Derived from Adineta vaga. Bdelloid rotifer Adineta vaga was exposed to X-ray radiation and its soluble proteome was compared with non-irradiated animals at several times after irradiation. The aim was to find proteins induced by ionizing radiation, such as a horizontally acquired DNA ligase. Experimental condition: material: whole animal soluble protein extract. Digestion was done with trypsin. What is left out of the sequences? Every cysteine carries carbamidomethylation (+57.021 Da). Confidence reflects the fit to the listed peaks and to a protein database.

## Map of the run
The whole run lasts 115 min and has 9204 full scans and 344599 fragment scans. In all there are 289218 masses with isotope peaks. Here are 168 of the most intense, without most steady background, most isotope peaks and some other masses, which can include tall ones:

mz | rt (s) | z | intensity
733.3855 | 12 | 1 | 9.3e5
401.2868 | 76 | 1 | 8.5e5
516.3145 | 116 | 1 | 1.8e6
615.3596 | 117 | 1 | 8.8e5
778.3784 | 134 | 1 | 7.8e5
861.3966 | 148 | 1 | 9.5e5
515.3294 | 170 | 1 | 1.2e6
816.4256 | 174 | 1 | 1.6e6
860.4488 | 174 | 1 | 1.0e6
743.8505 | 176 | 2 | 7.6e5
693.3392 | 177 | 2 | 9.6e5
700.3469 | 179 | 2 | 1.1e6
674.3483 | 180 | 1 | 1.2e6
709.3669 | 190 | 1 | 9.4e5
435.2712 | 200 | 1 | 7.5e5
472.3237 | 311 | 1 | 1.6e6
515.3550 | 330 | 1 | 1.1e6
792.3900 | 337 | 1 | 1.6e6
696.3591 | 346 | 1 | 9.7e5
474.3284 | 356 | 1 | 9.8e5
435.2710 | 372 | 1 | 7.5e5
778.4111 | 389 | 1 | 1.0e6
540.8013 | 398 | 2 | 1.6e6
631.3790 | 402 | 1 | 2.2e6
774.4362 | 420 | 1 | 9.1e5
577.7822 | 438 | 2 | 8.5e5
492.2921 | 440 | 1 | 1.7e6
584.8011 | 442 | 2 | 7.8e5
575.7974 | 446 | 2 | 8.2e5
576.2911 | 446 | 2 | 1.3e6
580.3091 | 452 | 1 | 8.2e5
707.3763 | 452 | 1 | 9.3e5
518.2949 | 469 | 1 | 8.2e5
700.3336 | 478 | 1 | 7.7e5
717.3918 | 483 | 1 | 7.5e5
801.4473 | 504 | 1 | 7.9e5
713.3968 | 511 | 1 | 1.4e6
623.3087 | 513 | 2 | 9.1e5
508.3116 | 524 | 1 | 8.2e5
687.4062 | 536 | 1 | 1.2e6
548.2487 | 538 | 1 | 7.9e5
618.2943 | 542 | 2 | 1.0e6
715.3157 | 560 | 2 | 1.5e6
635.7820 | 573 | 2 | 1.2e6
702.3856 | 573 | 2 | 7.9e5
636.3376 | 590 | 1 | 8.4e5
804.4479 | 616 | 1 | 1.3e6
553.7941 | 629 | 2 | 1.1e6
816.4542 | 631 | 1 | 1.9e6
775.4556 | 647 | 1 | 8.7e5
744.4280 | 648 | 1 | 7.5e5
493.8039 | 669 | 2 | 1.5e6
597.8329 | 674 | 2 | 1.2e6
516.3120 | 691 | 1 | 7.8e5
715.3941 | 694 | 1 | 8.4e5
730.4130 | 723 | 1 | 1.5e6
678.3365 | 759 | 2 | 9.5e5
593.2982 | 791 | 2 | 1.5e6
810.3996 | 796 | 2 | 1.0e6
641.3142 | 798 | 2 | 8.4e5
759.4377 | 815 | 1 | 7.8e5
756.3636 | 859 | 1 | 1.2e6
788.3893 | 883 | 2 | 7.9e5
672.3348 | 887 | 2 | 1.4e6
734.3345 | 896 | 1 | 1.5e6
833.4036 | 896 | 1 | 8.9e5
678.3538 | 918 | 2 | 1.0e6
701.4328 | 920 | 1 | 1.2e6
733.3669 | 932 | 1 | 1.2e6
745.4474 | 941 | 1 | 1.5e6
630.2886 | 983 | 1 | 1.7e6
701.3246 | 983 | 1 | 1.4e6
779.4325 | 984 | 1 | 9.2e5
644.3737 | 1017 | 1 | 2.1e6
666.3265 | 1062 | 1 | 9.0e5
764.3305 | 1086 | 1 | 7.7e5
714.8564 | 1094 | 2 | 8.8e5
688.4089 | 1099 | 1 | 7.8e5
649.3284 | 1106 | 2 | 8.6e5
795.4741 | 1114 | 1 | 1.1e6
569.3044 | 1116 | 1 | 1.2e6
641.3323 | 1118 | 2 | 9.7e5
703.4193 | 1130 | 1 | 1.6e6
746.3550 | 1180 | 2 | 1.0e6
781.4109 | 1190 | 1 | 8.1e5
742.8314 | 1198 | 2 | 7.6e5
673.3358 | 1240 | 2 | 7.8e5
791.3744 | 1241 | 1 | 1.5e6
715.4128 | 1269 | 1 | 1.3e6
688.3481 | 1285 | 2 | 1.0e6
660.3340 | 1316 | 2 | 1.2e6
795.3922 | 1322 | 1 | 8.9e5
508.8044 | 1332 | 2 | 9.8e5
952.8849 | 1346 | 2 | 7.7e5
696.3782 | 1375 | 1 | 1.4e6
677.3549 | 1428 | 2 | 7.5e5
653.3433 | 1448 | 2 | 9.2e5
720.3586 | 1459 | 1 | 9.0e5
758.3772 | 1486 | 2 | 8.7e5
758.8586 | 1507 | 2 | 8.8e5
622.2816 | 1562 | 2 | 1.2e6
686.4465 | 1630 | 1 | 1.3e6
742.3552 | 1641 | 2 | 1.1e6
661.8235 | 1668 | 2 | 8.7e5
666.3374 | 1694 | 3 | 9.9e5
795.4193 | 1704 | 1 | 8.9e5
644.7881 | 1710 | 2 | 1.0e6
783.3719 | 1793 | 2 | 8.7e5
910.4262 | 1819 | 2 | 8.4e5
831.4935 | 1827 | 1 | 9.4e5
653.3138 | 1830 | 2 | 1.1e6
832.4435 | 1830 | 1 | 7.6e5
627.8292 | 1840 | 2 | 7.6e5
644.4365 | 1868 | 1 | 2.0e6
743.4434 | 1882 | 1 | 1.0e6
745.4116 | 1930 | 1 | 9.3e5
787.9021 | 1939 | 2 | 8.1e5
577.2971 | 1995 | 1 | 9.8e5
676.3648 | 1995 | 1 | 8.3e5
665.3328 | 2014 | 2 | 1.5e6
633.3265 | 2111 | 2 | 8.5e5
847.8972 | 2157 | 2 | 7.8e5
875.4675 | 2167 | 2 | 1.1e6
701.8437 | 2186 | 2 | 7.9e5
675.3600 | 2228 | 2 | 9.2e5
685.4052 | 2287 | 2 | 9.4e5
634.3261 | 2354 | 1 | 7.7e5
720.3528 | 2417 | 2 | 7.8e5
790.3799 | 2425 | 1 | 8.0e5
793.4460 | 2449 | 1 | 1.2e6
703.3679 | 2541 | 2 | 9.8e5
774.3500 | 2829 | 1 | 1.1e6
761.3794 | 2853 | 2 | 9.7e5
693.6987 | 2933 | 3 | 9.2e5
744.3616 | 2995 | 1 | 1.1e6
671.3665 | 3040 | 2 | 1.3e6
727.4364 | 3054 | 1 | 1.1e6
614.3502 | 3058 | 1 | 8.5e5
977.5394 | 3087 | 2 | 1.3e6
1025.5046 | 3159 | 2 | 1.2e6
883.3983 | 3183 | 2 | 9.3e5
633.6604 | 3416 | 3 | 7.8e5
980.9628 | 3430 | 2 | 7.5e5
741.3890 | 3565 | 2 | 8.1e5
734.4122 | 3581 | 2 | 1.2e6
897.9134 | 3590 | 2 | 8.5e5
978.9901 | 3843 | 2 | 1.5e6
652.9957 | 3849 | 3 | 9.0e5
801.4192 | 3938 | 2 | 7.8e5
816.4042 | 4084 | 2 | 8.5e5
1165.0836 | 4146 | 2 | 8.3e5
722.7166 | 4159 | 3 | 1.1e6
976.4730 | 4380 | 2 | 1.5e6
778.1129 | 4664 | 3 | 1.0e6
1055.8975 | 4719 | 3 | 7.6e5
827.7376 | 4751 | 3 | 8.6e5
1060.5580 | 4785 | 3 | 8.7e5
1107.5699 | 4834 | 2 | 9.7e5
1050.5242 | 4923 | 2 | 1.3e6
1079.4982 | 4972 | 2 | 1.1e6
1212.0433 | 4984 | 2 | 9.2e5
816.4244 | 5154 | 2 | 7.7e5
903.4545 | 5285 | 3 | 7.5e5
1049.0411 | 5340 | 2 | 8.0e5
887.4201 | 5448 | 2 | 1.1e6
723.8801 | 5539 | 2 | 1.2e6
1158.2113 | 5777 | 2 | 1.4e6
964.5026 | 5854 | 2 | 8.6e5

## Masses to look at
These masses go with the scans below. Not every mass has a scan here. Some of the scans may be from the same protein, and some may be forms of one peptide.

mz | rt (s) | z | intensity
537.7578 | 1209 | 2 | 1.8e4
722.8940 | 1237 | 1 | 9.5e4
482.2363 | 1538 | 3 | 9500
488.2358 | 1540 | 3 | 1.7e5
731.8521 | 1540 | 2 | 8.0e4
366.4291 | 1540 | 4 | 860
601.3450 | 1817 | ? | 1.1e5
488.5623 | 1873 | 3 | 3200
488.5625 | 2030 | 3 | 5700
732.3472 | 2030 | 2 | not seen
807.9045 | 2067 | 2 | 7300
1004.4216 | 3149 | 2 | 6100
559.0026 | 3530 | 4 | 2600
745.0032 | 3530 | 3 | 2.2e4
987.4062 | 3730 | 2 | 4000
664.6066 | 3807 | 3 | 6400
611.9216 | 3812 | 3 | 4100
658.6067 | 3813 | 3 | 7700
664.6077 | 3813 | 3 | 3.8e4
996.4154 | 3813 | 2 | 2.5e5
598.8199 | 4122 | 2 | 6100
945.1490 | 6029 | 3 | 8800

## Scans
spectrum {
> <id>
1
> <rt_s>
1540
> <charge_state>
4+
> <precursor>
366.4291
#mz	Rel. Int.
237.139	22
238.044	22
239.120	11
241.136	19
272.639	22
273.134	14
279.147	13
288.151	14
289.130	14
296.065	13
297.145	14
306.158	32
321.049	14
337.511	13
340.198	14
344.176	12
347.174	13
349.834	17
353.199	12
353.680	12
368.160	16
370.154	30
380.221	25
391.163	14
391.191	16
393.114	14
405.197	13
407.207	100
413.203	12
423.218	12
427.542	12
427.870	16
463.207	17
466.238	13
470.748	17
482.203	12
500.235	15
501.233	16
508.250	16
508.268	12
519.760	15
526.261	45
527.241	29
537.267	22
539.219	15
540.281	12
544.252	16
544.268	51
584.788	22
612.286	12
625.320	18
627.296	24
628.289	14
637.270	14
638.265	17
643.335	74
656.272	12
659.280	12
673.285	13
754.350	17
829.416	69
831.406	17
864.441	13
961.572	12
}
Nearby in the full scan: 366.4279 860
Matched peaks: y2 +MR at 306.158; y3 +T at 407.207; y4 +H at 544.268; y4++ at 272.639; y5 +V at 643.335; y6 +W at 829.416; b3 +FEN at 391.163; y2-H2O at 288.151; y2-NH3 at 289.130; y4-H2O at 526.261; y4-NH3 at 527.241; y5-H2O at 625.320; y7-NH3++ at 470.748; y9-H2O++ at 584.788; internal HTM at 370.154; internal WVH at 423.218; internal NDKW at 544.252
Best hit: FENDKWVHTMR (confident, 99%)
From: Poly [ADP-ribose] polymerase (EDS130_LOCUS14999, A0A814H099, Adineta ricciae)

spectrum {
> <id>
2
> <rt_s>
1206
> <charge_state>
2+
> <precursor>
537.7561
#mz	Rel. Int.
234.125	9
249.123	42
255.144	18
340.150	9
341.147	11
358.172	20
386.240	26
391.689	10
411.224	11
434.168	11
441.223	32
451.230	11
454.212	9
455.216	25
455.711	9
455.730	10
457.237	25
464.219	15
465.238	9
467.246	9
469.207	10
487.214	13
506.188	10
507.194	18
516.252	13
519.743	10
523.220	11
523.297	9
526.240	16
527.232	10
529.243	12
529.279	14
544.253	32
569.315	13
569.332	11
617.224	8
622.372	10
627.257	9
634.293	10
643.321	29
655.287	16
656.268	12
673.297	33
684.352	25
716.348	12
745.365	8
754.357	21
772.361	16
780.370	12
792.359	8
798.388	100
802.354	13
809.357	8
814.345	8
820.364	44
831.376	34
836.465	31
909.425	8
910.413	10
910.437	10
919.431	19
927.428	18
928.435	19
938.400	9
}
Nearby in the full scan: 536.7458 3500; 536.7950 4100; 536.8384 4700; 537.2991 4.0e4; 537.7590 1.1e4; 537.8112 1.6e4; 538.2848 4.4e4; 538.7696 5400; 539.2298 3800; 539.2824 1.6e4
Matched peaks: y2 +VH at 255.144; y3 +W at 441.223; y4 +K at 569.315; y5 +D at 684.352; y6 +N at 798.388; y7 +E at 927.428; y7++ at 464.219; b4 at 506.188; b6 +KW at 820.364; b7 +V at 919.431; y6-H2O at 780.370; y7-H2O at 909.425; y7-NH3 at 910.413; y7-H2O++ at 455.216; y7-NH3++ at 455.711; b6-H2O at 802.354; a2 at 249.123; parent-NH3++ at 529.243; internal NDK at 358.172; internal ENDK at 487.214; internal DKWV at 529.279; internal NDKW at 544.253; y7 M+1 at 928.435
Best hit: FENDKWVH (confident, 99%)
From: Poly [ADP-ribose] polymerase (EDS130_LOCUS14999, A0A814H099, Adineta ricciae)

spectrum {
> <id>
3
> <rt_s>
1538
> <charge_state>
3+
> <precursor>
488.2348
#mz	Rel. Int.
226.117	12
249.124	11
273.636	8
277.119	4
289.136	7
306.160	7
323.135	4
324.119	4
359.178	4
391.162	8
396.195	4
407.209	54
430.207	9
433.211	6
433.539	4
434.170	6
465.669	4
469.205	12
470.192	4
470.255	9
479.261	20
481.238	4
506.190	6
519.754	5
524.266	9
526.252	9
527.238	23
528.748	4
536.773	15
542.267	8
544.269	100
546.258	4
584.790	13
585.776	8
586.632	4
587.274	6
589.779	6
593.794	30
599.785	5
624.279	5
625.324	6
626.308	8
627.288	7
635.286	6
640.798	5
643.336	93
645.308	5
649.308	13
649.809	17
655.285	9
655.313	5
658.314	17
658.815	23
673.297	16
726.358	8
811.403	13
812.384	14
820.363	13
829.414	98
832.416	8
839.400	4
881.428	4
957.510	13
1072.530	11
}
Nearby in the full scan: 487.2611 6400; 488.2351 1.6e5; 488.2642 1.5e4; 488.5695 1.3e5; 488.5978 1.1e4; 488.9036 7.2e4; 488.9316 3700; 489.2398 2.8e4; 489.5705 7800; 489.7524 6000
The same neutral mass as scan 1, in a different charge state and at about the same time. Shared peaks include scan 1's b3, y2, y3, y4, y5 and y6.
Matched peaks: y2 +MR at 306.160; y3 +T at 407.209; y4 +H at 544.269; y5 +V at 643.336; y6 +W at 829.414; y7 +K at 957.510; y7++ at 479.261; y8 +D at 1072.530; y8++ at 536.773; y9++ +N at 593.794; y10++ +E at 658.314; b2 +FE at 277.119; b3 +N at 391.162; b4 +D at 506.190; b6 +KW at 820.363; b8++ +VH at 528.748; y2-NH3 at 289.136; y4-H2O at 526.252; y4-NH3 at 527.238; y5-H2O at 625.324; y5-NH3 at 626.308; y6-H2O at 811.403; y6-NH3 at 812.384; y7-H2O++ at 470.255; y9-H2O++ at 584.790; y10-H2O++ at 649.308; y10-NH3++ at 649.809; a2 at 249.124; internal DKW at 430.207; internal WVHT at 524.266; y10++ M+1 at 658.815
Best hit: FENDKWVHTMR (confident, 99%)
From: Poly [ADP-ribose] polymerase (EDS130_LOCUS14999, A0A814H099, Adineta ricciae)

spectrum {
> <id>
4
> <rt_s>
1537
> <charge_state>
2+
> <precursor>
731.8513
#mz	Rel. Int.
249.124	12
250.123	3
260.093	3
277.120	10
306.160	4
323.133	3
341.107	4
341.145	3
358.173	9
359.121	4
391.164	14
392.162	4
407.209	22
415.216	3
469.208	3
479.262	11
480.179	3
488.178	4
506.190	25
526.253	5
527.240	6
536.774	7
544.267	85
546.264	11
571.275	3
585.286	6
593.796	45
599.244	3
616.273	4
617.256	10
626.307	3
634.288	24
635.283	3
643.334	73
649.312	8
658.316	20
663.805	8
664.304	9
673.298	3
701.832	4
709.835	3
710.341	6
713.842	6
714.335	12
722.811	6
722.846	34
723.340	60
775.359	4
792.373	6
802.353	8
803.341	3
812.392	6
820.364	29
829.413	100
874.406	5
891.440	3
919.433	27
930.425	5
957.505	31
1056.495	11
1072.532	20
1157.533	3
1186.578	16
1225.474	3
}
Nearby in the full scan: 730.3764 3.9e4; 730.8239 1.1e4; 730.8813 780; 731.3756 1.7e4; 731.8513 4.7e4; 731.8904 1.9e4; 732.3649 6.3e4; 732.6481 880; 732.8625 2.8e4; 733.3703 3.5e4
Same neutral mass as scan 1, in a different charge state and at about the same time. Shared peaks include scan 1's b3, y2, y3, y4, y5 and y6.
Matched peaks: y2 +MR at 306.160; y3 +T at 407.209; y4 +H at 544.267; y5 +V at 643.334; y6 +W at 829.413; y6++ at 415.216; y7 +K at 957.505; y7++ at 479.262; y8 +D at 1072.532; y8++ at 536.774; y9 +N at 1186.578; y9++ at 593.796; y10++ +E at 658.316; b2 +FE at 277.120; b3 +N at 391.164; b4 +D at 506.190; b5 +K at 634.288; b6 +W at 820.364; b7 +V at 919.433; b8 +H at 1056.495; b9 +T at 1157.533; y4-H2O at 526.253; y4-NH3 at 527.240; y5-NH3 at 626.307; y6-NH3 at 812.392; y9-NH3++ at 585.286; y10-H2O++ at 649.312; b4-H2O at 488.178; b5-H2O at 616.273; b5-NH3 at 617.256; b6-H2O at 802.353; b6-NH3 at 803.341; a2 at 249.124; a6 at 792.373; a7 at 891.440; parent-H2O++ at 722.846; parent-NH3++ at 723.340; internal NDK at 358.173; internal END at 359.121
Best hit: FENDKWVHTMR (confident, 99%)
From: Poly [ADP-ribose] polymerase (EDS130_LOCUS14999, A0A814H099, Adineta ricciae)

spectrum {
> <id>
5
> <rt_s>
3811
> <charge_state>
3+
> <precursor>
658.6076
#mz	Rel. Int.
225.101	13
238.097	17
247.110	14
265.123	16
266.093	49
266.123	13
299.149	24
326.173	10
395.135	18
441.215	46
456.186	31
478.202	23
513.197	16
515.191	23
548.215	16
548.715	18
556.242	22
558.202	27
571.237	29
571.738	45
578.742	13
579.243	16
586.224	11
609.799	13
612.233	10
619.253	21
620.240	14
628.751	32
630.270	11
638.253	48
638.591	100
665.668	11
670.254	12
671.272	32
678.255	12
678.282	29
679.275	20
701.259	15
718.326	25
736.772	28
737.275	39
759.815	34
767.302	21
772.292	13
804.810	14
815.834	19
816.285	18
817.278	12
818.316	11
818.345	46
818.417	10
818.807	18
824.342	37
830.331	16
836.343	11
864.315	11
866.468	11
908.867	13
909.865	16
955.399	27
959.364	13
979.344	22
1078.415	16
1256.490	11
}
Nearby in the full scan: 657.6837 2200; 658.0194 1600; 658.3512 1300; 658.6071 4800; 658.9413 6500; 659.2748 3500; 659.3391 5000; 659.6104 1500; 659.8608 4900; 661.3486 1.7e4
Matched peaks: y3 +YMK at 441.215; y4 +D at 556.242; y5 +D at 671.272; y6 +F at 818.345; y7 +H at 955.399; y7++ at 478.202; y9++ +GE at 571.237; y10 +D at 1256.490; y10++ at 628.751; y11++ +V at 678.282; y12++ +Y at 759.815; y13++ +E at 824.342; b4 at 456.186; b5 +Y at 619.253; b6 +V at 718.326; b10++ at 578.742; b13++ +FDD at 767.302; y10-NH3++ at 620.240; y13-NH3++ at 815.834; y14-NH3++ at 908.867; a3 at 299.149; internal HFDD at 515.191; b10++ M+1 at 579.243
Best hit: GT[Dehydrated]WEYVDGEHFDDYMK (probable, 85%)
From: Poly [ADP-ribose] polymerase (EDS130_LOCUS14999, A0A814H099, Adineta ricciae)

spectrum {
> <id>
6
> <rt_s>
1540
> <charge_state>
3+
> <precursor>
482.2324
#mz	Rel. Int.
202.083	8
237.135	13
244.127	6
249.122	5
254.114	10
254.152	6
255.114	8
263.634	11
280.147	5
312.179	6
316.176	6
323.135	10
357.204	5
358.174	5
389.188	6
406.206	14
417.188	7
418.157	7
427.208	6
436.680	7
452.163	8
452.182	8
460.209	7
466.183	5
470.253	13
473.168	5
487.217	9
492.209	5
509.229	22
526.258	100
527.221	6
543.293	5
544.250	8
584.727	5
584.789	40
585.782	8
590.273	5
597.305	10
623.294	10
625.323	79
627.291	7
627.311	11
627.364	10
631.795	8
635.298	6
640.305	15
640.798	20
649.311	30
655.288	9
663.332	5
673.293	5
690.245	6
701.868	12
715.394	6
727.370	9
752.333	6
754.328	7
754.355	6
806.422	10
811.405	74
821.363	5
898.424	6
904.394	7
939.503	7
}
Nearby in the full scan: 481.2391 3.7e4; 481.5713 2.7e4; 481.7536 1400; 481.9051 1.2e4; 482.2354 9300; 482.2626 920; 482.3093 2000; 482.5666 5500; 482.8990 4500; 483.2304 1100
Against scan 3, the neutral mass is about 18.01 Da lighter. Shifted by that mass, divided by the ion's charge: that scan's y4 to 526.258, y5 to 625.323, y6 to 811.405, y7 to 939.503, y7++ to 470.253.
Matched peaks: y4 at 526.258; y4++ at 263.634; y5 +V at 625.323; y6 +W at 811.405; y6++ at 406.206; y7 +K at 939.503; y7++ at 470.253; y9++ +ND at 584.789; y10++ +E at 649.311; y4-NH3 at 509.229; y10-H2O++ at 640.305; y10-NH3++ at 640.798; a2 at 249.122; internal VH at 237.135; internal DK at 244.127; internal NDK at 358.174; internal ENDK at 487.217; internal NDKW at 544.250
Best hit: FENDKWVHT[Dehydrated]MR (probable, 85%)
From: Poly [ADP-ribose] polymerase (EDS130_LOCUS14999, A0A814H099, Adineta ricciae)

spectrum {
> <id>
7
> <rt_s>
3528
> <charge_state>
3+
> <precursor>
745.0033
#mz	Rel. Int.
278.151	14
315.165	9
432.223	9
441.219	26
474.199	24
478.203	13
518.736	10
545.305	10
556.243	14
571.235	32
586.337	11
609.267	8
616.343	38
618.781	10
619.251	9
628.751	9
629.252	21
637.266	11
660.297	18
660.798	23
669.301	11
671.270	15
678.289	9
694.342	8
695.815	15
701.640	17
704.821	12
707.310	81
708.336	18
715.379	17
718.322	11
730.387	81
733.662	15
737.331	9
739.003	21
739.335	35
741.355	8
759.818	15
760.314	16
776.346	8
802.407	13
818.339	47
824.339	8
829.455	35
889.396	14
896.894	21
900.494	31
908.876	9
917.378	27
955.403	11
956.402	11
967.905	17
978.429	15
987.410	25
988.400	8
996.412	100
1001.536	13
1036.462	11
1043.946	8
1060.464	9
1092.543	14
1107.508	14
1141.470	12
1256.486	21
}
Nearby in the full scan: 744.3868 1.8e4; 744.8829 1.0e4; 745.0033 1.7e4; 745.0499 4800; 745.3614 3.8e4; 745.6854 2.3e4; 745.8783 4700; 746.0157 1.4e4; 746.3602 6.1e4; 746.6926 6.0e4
Compared with scan 5, the neutral mass is about 259.19 Da heavier. Recurring here: scan 5's y7, y7++, y9++, y10, y10++, y11++, y12++ and y13++. Shifted by that mass, divided by the ion's charge: that scan's b4 to 715.379 (b6 here), b10++ to 708.336 (b12++ here), b13++ to 896.894 (b15++ here).
Matched peaks: y2 +MK at 278.151; y3 +Y at 441.219; y4 +D at 556.243; y5 +D at 671.270; y6 +F at 818.339; y7 +H at 955.403; y7++ at 478.203; y9 +GE at 1141.470; y9++ at 571.235; y10 +D at 1256.486; y10++ at 628.751; y11++ +V at 678.289; y12++ +Y at 759.818; y13++ +E at 824.339; y14++ +W at 917.378; y15++ +T at 967.905; y16++ +G at 996.412; y17++ +K at 1060.464; y17+++ at 707.310; b5 at 586.337; b6 +E at 715.379; b9 +YVD at 1092.543; b12++ +GEH at 708.336; b15++ +FDD at 896.894; b16++ +Y at 978.429; b17++ +M at 1043.946; y14-NH3++ at 908.876; y16-H2O++ at 987.410; parent-H2O+++ at 739.003; parent-NH3+++ at 739.335; internal GTWE at 474.199; y12++ M+1 at 760.314; y7 M+1 at 956.402
Best hit: LKGTWEYVDGEHFDDYMK (confident, 99%)
From: Poly [ADP-ribose] polymerase (EDS130_LOCUS14999, A0A814H099, Adineta ricciae)

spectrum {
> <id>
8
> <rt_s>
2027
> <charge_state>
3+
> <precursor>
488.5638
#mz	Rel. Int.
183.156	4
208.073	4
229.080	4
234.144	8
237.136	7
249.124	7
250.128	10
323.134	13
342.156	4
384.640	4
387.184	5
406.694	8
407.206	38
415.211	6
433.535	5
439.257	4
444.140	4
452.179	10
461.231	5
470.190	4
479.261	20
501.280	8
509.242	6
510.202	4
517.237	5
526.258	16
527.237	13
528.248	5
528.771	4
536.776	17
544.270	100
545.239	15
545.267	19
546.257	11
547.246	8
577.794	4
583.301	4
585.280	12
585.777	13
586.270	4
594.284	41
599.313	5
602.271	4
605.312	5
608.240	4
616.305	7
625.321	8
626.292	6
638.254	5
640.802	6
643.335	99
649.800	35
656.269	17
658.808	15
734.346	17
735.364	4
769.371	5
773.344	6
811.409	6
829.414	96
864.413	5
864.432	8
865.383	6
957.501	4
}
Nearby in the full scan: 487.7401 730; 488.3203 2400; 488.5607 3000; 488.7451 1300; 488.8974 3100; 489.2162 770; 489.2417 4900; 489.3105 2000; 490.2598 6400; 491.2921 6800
Matched peaks: y3 +TMR at 407.206; y4 +H at 544.270; y5 +V at 643.335; y6 +W at 829.414; y6++ at 415.211; y7 +K at 957.501; y7++ at 479.261; y8++ +D at 536.776; y9++ +D at 594.284; y10++ +E at 658.808; y4-H2O at 526.258; y4-NH3 at 527.237; y5-H2O at 625.321; y6-H2O at 811.409; y6-NH3++ at 406.694; y9-H2O++ at 585.280; y9-NH3++ at 585.777; y10-H2O++ at 649.800; a2 at 249.124; internal VH at 237.136; internal DDKW at 545.239
Best hit: FEDDKWVHTMR (confident, 99%)
From: Poly [ADP-ribose] polymerase (EDS130_LOCUS14999, A0A814H099, Adineta ricciae) (or a close relative)

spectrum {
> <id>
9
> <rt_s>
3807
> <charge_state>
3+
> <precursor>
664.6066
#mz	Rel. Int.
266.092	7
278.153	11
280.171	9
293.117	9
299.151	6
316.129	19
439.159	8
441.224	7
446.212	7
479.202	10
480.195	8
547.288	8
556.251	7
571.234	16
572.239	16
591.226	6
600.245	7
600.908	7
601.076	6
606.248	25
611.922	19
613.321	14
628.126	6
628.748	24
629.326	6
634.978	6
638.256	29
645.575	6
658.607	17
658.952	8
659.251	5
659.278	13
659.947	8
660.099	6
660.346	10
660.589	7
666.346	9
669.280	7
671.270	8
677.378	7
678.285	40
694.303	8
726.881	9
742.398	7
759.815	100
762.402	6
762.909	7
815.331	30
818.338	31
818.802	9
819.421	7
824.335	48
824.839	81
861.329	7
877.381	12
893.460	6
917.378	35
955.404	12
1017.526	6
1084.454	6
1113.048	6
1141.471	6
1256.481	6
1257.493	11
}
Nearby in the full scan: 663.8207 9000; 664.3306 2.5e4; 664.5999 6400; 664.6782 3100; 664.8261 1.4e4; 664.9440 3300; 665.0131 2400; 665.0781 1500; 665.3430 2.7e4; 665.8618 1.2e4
Against scan 5, this peptide measures about 18.00 Da heavier. The peaks in common include that scan's y6, y7, y9++, y10, y10++, y11++, y12++ and y13++.
Matched peaks: y2 +MK at 278.153; y3 +Y at 441.224; y4 +D at 556.251; y5 +D at 671.270; y6 +F at 818.338; y7 +H at 955.404; y8 +E at 1084.454; y9 +G at 1141.471; y9++ at 571.234; y10 +D at 1256.481; y10++ at 628.748; y11++ +V at 678.285; y12++ +Y at 759.815; y13++ +E at 824.335; y14++ +W at 917.378; y14+++ at 611.922; y11-H2O++ at 669.280; y13-H2O++ at 815.331; parent-H2O+++ at 658.607; internal EY at 293.117; internal WE at 316.129; internal DGEH at 439.159; y13++ M+1 at 824.839
Best hit: GTWEYVDGEHFDDYMK (confident, 99%)
From: Poly [ADP-ribose] polymerase (EDS130_LOCUS14999, A0A814H099, Adineta ricciae)

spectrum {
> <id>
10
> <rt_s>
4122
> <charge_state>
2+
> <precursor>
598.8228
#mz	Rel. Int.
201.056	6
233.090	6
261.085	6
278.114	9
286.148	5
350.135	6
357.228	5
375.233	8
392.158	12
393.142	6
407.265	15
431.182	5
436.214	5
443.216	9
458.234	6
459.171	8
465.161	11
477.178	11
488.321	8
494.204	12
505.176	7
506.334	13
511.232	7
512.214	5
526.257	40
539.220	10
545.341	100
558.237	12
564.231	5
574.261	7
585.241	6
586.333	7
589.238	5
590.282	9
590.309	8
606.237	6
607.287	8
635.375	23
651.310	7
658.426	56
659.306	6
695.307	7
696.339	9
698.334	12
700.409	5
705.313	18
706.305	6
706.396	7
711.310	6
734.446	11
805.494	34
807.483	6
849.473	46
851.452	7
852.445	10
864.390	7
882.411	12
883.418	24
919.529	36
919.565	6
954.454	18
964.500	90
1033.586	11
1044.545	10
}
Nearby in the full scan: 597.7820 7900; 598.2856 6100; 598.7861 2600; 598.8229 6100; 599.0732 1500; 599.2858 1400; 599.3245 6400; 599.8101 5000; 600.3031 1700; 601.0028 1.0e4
Matched peaks: y3 +LSR at 375.233; y4 +I at 488.321; y5 +G at 545.341; y6 +L at 658.426; y7 +F at 805.494; y8 +N at 919.529; y9 +N at 1033.586; b2 +YN at 278.114; b3 +N at 392.158; b4 +F at 539.220; y3-H2O at 357.228; b2-NH3 at 261.085; a4 at 511.232; parent-NH3++ at 590.309
Best hit: YNNFLGILSR (confident, 99%)
From: Poly [ADP-ribose] polymerase (EDS130_LOCUS14999, A0A814H099, Adineta ricciae)

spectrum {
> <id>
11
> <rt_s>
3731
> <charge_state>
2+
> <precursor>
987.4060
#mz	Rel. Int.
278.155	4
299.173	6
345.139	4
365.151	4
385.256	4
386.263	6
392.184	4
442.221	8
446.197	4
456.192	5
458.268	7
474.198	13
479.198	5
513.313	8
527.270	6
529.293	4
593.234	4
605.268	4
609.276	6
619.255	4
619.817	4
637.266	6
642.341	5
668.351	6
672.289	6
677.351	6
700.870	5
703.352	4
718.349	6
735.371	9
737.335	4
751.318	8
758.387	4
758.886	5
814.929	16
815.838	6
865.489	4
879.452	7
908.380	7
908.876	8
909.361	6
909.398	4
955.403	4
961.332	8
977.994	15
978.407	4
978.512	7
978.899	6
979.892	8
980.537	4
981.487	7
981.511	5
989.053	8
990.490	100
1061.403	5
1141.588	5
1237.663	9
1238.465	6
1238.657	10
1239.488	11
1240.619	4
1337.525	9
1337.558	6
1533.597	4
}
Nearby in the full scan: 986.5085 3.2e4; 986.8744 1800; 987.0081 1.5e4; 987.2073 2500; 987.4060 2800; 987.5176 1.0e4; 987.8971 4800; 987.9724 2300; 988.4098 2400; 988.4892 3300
Matched peaks: y2 +MK at 278.155; y7 at 955.403; y11 at 1337.558; y14++ +WEY at 908.380; b4 at 474.198; b5 +Y at 637.266; b13 at 1533.597; b4-H2O at 456.192; b5-H2O at 619.255; parent-H2O++ at 978.407; parent-NH3++ at 978.899; y14++ M+1 at 908.876
Best hit: GTWEYVD[Dehydrated]GEHFDDYMK (unlikely, 30%); GTWEYVDGE[Dehydrated]HFDDYMK (unlikely, 10%)
The peaks do not settle the modification site.
From: Poly [ADP-ribose] polymerase (EDS130_LOCUS14999, A0A814H099, Adineta ricciae), if the peptide is right

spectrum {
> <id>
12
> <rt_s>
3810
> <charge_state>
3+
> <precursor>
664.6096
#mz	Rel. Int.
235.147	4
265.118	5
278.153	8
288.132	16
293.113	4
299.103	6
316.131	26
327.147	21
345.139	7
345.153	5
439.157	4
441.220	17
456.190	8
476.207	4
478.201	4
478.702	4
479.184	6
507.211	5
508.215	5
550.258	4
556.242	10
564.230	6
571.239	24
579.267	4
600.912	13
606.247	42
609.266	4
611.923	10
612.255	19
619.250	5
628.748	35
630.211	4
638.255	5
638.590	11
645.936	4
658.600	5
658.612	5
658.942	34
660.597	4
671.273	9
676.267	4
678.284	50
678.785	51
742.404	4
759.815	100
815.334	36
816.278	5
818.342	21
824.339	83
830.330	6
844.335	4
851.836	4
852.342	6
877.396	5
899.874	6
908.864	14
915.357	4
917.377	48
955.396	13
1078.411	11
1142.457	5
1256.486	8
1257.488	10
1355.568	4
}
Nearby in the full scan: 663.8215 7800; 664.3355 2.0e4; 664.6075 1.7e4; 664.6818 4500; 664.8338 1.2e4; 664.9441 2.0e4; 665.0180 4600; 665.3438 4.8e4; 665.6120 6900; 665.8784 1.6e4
Same precursor as scan 9 and at about the same time. The peaks in common include scan 9's y9++, y10, y10++, y11++, y12++, y13++, y14++ and y14+++.
Matched peaks: y2 +MK at 278.153; y3 +Y at 441.220; y4 +D at 556.242; y5 +D at 671.273; y6 +F at 818.342; y7 +H at 955.396; y7++ at 478.201; y9++ +GE at 571.239; y10 +D at 1256.486; y10++ at 628.748; y11 +V at 1355.568; y11++ at 678.284; y12++ +Y at 759.815; y13++ +E at 824.339; y14++ +W at 917.377; y14+++ at 611.923; b3 +GTW at 345.153; y13-H2O++ at 815.334; y14-NH3++ at 908.864; b3-H2O at 327.147; b4-H2O at 456.190; b5-H2O at 619.250; parent-H2O+++ at 658.600; parent-NH3+++ at 658.942; internal EY-CO at 265.118; internal EY at 293.113; internal WE at 316.131; internal DGEH at 439.157; internal EYVD at 507.211; y7++ M+1 at 478.702; y14+++ M+1 at 612.255; y11++ M+1 at 678.785; y10 M+1 at 1257.488
Best hit: GTWEYVDGEHFDDYMK (confident, 99%)
From: Poly [ADP-ribose] polymerase (EDS130_LOCUS14999, A0A814H099, Adineta ricciae)

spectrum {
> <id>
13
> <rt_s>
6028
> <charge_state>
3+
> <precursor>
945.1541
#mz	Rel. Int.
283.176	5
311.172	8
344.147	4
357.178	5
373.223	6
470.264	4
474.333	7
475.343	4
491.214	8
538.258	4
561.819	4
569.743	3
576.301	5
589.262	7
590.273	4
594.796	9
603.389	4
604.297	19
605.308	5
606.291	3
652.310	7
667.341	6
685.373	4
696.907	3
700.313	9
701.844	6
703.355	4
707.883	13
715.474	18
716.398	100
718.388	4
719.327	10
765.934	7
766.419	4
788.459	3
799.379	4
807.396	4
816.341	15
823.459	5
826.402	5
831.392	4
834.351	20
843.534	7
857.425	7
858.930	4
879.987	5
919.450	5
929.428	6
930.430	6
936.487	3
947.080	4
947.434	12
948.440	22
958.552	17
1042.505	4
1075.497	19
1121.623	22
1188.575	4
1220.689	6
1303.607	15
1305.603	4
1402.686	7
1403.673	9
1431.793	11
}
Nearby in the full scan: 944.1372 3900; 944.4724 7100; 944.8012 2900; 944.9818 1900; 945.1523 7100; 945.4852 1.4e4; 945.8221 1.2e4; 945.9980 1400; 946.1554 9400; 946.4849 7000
Matched peaks: none
Best hit: not identified

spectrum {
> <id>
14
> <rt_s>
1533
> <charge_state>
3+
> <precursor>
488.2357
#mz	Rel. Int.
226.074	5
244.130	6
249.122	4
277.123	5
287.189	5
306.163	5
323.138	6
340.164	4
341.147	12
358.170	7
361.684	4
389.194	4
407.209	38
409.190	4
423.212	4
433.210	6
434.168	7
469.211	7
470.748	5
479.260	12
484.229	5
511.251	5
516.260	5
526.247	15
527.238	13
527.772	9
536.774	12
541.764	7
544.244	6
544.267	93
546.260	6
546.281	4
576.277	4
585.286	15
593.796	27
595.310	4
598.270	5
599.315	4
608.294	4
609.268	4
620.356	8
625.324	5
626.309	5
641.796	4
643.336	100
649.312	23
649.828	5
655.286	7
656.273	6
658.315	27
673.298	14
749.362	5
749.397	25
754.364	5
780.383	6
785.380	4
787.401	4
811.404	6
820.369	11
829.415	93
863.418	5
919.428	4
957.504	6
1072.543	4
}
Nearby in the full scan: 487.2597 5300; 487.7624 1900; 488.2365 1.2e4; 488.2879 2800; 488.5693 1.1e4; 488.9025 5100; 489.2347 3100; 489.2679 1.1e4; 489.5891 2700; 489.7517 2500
Same neutral mass as scan 1, in a different charge state and at about the same time. The peaks in common include scan 1's y2, y3, y4, y5 and y6.
Matched peaks: y2 +MR at 306.163; y3 +T at 407.209; y4 +H at 544.267; y5 +V at 643.336; y6 +W at 829.415; y7 +K at 957.504; y7++ at 479.260; y8 +D at 1072.543; y8++ at 536.774; y9++ +N at 593.796; y10++ +E at 658.315; b2 +FE at 277.123; b6 at 820.369; b7 +V at 919.428; y3-H2O at 389.194; y4-NH3 at 527.238; y5-H2O at 625.324; y5-NH3 at 626.309; y6-H2O at 811.404; y7-NH3++ at 470.748; y8-H2O++ at 527.772; y9-NH3++ at 585.286; y10-H2O++ at 649.312; a2 at 249.122; internal DK at 244.130; internal WVH at 423.212
Best hit: FENDKWVHTMR (confident, 99%)
From: Poly [ADP-ribose] polymerase (EDS130_LOCUS14999, A0A814H099, Adineta ricciae)

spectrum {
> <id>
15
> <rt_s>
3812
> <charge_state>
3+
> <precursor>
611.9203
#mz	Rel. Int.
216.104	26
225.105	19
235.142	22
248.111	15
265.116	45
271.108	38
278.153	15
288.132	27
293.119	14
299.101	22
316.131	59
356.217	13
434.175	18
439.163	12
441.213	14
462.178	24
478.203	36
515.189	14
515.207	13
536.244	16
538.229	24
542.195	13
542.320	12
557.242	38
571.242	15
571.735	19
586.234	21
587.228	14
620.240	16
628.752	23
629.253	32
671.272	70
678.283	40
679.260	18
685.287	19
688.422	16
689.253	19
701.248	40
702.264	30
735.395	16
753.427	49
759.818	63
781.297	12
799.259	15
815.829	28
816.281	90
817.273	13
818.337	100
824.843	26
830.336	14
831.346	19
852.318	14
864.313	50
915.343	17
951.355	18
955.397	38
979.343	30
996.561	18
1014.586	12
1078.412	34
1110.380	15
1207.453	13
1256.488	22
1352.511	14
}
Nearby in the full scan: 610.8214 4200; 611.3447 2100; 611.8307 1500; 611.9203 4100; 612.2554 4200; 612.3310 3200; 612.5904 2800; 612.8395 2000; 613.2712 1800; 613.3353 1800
Compared with scan 9, the neutral mass is about 158.06 Da lighter. The peaks in common include scan 9's y5, y6, y7, y9++, y10, y10++, y11++ and y12++.
Matched peaks: y2 +MK at 278.153; y3 +Y at 441.213; y5 +DD at 671.272; y6 +F at 818.337; y7 +H at 955.397; y7++ at 478.203; y9++ +GE at 571.242; y10 +D at 1256.488; y10++ at 628.752; y11++ +V at 678.283; y12++ +Y at 759.818; b2 +WE at 316.131; y4-H2O at 538.229; y10-NH3++ at 620.240; y13-NH3++ at 815.829; a2 at 288.132; internal HFDD at 515.189; y10++ M+1 at 629.253
Best hit: WEYVDGEHFDDYMK (confident, 99%)
From: Poly [ADP-ribose] polymerase (EDS130_LOCUS14999, A0A814H099, Adineta ricciae)

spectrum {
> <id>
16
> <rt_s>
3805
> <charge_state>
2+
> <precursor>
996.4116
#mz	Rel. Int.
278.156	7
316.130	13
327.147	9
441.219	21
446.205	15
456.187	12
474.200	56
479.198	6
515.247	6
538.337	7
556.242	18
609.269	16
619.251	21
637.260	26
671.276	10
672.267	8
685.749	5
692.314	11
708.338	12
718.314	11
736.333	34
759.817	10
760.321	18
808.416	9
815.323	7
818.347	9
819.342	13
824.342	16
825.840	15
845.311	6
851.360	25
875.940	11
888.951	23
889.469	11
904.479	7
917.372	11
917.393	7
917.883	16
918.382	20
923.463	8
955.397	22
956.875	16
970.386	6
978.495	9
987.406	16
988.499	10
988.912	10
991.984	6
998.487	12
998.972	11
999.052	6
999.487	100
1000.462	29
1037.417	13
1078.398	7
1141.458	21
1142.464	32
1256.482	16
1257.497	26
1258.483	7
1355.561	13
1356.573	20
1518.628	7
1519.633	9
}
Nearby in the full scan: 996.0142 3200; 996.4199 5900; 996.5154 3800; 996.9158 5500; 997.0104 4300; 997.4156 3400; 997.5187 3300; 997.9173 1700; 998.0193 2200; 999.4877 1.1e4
The same neutral mass as scan 12, at another charge and at about the same time. Recurring here: scan 12's y5, y6, y7, y10, y11, y12++, y13++ and y14++.
Matched peaks: y2 +MK at 278.156; y3 +Y at 441.219; y4 +D at 556.242; y5 +D at 671.276; y6 +F at 818.347; y7 +H at 955.397; y9 +GE at 1141.458; y10 +D at 1256.482; y11 +V at 1355.561; y12 +Y at 1518.628; y12++ at 759.817; y13++ +E at 824.342; y14++ +W at 917.372; b4 at 474.200; b5 +Y at 637.260; b6 +V at 736.333; b7 +D at 851.360; b9 +GE at 1037.417; y13-H2O++ at 815.323; b3-H2O at 327.147; b4-H2O at 456.187; b5-H2O at 619.251; b6-H2O at 718.314; a4 at 446.205; a5 at 609.269; a6 at 708.338; parent-H2O++ at 987.406; internal WE at 316.130; y12++ M+1 at 760.321; y11 M+1 at 1356.573; y12 M+1 at 1519.633
Best hit: GTWEYVDGEHFDDYMK (confident, 99%)
From: Poly [ADP-ribose] polymerase (EDS130_LOCUS14999, A0A814H099, Adineta ricciae)

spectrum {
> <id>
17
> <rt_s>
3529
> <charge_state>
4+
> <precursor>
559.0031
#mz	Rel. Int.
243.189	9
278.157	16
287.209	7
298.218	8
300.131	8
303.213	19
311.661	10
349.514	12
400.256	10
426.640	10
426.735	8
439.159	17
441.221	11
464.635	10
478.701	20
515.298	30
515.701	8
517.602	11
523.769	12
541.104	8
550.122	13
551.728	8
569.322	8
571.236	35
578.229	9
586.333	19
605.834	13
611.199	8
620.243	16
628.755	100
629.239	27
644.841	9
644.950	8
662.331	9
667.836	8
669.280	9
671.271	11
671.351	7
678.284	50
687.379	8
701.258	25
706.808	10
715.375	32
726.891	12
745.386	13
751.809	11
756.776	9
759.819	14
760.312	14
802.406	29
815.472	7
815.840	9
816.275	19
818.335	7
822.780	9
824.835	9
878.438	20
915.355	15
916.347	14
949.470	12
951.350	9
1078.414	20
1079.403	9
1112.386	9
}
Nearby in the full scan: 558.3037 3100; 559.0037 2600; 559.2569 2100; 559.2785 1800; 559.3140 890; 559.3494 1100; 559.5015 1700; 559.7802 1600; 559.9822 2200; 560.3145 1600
The same neutral mass as scan 7, at another charge and at about the same time. The peaks in common include scan 7's y2, y3, y5, y6, y9++, y10++, y11++ and y12++.
Matched peaks: y2 +MK at 278.157; y3 +Y at 441.221; y5 +DD at 671.271; y6 +F at 818.335; y9++ +GEH at 571.236; y10++ +D at 628.755; y11++ +V at 678.284; y12++ +Y at 759.819; b4 at 400.256; b5 +W at 586.333; b6 +E at 715.375; b7 +Y at 878.438; y10-NH3++ at 620.243; y11-H2O++ at 669.280; a6 at 687.379; internal DGEH at 439.159
Best hit: LKGTWEYVDGEHFDDYMK (confident, 99%)
From: Poly [ADP-ribose] polymerase (EDS130_LOCUS14999, A0A814H099, Adineta ricciae)

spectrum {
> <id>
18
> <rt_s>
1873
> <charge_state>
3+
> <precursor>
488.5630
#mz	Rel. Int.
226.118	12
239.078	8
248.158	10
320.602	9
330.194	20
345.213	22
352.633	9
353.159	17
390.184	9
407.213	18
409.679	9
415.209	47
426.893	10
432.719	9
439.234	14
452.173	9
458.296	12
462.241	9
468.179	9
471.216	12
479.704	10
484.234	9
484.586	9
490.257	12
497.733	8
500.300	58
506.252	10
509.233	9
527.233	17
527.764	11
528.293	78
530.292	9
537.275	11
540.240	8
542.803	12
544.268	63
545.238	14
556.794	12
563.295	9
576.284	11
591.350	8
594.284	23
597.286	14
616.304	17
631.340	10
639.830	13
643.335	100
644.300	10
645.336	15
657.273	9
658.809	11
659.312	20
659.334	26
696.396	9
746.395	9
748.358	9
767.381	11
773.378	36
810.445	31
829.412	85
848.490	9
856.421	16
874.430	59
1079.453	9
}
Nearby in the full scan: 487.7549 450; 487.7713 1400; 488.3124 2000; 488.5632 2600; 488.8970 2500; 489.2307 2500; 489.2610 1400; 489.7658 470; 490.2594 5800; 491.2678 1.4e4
The same precursor as scan 8, but 3 min earlier. Shared peaks include scan 8's y3, y4, y5, y6, y6++, y9++ and y10++.
Matched peaks: y3 +TMR at 407.213; y4 +H at 544.268; y5 +V at 643.335; y6 +W at 829.412; y6++ at 415.209; y9++ +DDK at 594.284; y10++ +E at 658.809; y3-NH3 at 390.184; y4-NH3 at 527.233; y8-H2O++ at 527.764; internal DDKW at 545.238
Best hit: FEDDKWVHTMR (confident, 99%)
From: Poly [ADP-ribose] polymerase (EDS130_LOCUS14999, A0A814H099, Adineta ricciae) (or a close relative)

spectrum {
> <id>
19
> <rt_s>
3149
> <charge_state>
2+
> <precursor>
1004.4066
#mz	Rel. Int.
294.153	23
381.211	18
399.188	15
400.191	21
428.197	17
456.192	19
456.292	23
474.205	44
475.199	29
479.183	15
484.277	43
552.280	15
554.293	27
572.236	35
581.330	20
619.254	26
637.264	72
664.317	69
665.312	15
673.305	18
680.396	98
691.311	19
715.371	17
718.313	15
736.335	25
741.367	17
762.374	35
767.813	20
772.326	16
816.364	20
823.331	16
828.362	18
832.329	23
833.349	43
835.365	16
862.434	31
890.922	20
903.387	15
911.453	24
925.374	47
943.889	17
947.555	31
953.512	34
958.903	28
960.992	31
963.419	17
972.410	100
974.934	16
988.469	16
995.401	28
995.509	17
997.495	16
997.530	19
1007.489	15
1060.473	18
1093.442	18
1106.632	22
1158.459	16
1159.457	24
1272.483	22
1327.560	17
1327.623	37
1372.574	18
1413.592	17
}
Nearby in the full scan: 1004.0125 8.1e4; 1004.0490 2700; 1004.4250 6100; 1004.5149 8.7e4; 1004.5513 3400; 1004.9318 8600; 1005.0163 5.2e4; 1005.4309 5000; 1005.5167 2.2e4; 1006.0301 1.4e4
Relative to scan 16, the neutral mass is about 15.99 Da heavier. The peaks in common include scan 16's b4, b5 and b6. Shifted by that mass, divided by the ion's charge: that scan's y2 to 294.153, y4 to 572.236, y10 to 1272.483, y12++ to 767.813, y13++ to 832.329.
Matched peaks: y2 +M[Oxidation]K at 294.153; y4 +DY at 572.236; y10 at 1272.483; y12++ +YV at 767.813; y13++ +E at 832.329; y14++ +W at 925.374; b4 at 474.205; b5 +Y at 637.264; b6 +V at 736.335; y13-H2O++ at 823.331; b4-H2O at 456.192; b5-H2O at 619.254; b6-H2O at 718.313; b7-H2O at 833.349; parent-CH4SO++ at 972.410; parent-H2O++ at 995.401
Best hit: GTWEYVDGEHFDDYM[Oxidation]K (probable, 90%)
From: Poly [ADP-ribose] polymerase (EDS130_LOCUS14999, A0A814H099, Adineta ricciae)

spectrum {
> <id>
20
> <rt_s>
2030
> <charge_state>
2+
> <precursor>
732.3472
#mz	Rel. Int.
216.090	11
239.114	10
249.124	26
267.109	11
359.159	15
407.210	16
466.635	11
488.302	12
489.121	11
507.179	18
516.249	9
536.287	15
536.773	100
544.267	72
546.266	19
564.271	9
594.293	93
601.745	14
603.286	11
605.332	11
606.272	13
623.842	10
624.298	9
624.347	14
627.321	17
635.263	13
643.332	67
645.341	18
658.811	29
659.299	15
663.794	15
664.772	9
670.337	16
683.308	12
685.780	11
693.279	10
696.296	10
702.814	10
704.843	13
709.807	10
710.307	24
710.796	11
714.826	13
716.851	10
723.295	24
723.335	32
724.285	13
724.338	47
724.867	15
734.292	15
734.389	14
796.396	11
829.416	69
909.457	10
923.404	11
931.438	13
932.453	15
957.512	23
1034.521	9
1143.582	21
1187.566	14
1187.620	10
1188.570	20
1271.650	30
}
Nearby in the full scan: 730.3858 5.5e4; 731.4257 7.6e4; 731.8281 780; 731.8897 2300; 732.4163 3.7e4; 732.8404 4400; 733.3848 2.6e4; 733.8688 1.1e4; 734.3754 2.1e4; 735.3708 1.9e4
The same neutral mass as scan 8, in a different charge state and at about the same time. The peaks in common include scan 8's y3, y4, y5, y6, y7, y8++, y9++ and y10++.
Matched peaks: y3 +TMR at 407.210; y4 +H at 544.267; y5 +V at 643.332; y6 +W at 829.416; y7 +K at 957.512; y8++ +D at 536.773; y9 +D at 1187.566; y9++ at 594.293; y10++ +E at 658.811; b4 at 507.179; b5 +K at 635.263; a2 at 249.124; parent-H2O++ at 723.335; internal HT at 239.114; internal DDK at 359.159; y9 M+1 at 1188.570
Best hit: FEDDKWVHTMR (confident, 99%)
From: Poly [ADP-ribose] polymerase (EDS130_LOCUS14999, A0A814H099, Adineta ricciae) (or a close relative)

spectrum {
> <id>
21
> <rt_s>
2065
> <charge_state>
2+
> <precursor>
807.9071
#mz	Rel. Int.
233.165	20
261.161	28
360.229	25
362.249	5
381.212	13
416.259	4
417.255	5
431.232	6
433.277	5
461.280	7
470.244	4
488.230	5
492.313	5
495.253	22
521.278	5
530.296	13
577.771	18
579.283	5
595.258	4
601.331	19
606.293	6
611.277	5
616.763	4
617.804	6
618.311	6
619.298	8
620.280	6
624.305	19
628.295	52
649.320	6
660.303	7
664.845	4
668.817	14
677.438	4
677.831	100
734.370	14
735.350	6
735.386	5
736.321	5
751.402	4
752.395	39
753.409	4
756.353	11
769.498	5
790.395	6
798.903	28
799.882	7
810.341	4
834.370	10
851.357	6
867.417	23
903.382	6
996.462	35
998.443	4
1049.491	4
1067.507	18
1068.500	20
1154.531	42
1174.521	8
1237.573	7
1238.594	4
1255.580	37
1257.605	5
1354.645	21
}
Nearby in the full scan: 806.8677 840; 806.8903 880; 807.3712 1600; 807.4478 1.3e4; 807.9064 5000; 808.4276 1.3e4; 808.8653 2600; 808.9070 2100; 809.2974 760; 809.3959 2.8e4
Matched peaks: y3 +FSK at 381.212; y4 +N at 495.253; y5 +E at 624.305; y6 +K at 752.395; y7 +D at 867.417; y8 +E at 996.462; y9 +A at 1067.507; y10 +S at 1154.531; y10++ at 577.771; y11 +T at 1255.580; y11++ at 628.295; y12 +V at 1354.645; y12++ at 677.831; y13++ +I at 734.370; b2 +FI at 261.161; b3 +V at 360.229; b4 +T at 461.280; b11++ at 617.804; y5-H2O at 606.293; y9-H2O at 1049.491; y11-H2O at 1237.573; y11-H2O++ at 619.298; y12-H2O++ at 668.817; b5-H2O at 530.296; b6-H2O at 601.331; a2 at 233.165; parent-H2O++ at 798.903; b11++ M+1 at 618.311
Best hit: FIVTSAEDKENFSK (confident, 99%)
From: Poly [ADP-ribose] polymerase (EDS130_LOCUS14999, A0A814H099, Adineta ricciae)

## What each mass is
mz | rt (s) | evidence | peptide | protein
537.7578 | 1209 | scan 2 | FENDKWVH | Poly [ADP-ribose] polymerase (A0A814H099)
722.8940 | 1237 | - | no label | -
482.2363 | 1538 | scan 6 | FENDKWVHT[Dehydrated]MR | Poly [ADP-ribose] polymerase (A0A814H099)
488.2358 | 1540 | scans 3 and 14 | FENDKWVHTMR | Poly [ADP-ribose] polymerase (A0A814H099)
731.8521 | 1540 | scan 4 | FENDKWVHTMR | Poly [ADP-ribose] polymerase (A0A814H099)
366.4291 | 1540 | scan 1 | FENDKWVHTMR | Poly [ADP-ribose] polymerase (A0A814H099)
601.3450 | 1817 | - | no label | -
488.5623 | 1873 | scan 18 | FEDDKWVHTMR | Poly [ADP-ribose] polymerase (A0A814H099) (or a close relative)
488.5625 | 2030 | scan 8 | FEDDKWVHTMR | Poly [ADP-ribose] polymerase (A0A814H099) (or a close relative)
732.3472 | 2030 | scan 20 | FEDDKWVHTMR | Poly [ADP-ribose] polymerase (A0A814H099) (or a close relative)
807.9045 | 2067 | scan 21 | FIVTSAEDKENFSK | Poly [ADP-ribose] polymerase (A0A814H099)
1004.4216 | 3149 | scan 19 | GTWEYVDGEHFDDYM[Oxidation]K | Poly [ADP-ribose] polymerase (A0A814H099)
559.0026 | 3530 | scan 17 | LKGTWEYVDGEHFDDYMK | Poly [ADP-ribose] polymerase (A0A814H099)
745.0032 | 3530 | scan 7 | LKGTWEYVDGEHFDDYMK | Poly [ADP-ribose] polymerase (A0A814H099)
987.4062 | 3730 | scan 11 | GTWEYVD[Dehydrated]GEHFDDYMK (only a guess) | Poly [ADP-ribose] polymerase (A0A814H099), if the peptide is right
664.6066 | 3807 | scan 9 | GTWEYVDGEHFDDYMK | Poly [ADP-ribose] polymerase (A0A814H099)
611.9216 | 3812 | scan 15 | WEYVDGEHFDDYMK | Poly [ADP-ribose] polymerase (A0A814H099)
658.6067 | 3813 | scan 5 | GT[Dehydrated]WEYVDGEHFDDYMK | Poly [ADP-ribose] polymerase (A0A814H099)
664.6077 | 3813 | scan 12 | GTWEYVDGEHFDDYMK | Poly [ADP-ribose] polymerase (A0A814H099)
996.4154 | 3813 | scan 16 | GTWEYVDGEHFDDYMK | Poly [ADP-ribose] polymerase (A0A814H099)
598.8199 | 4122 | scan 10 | YNNFLGILSR | Poly [ADP-ribose] polymerase (A0A814H099)
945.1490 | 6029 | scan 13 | no label | -

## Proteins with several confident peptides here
- Scans 1, 2, 3, 4, 5, 6, 7, 8, 9, 10, 12, 14, 15, 16, 17, 18, 19, 20 and 21: 8 peptides of Poly [ADP-ribose] polymerase (EDS130_LOCUS14999, A0A814H099, Adineta ricciae). These scans cover residues 96-109, 452-461, 2422-2439 and 2504-2514 of its 2552 residues. 1 of the peptides could also come from a close relative. Scan 11 may belong here too.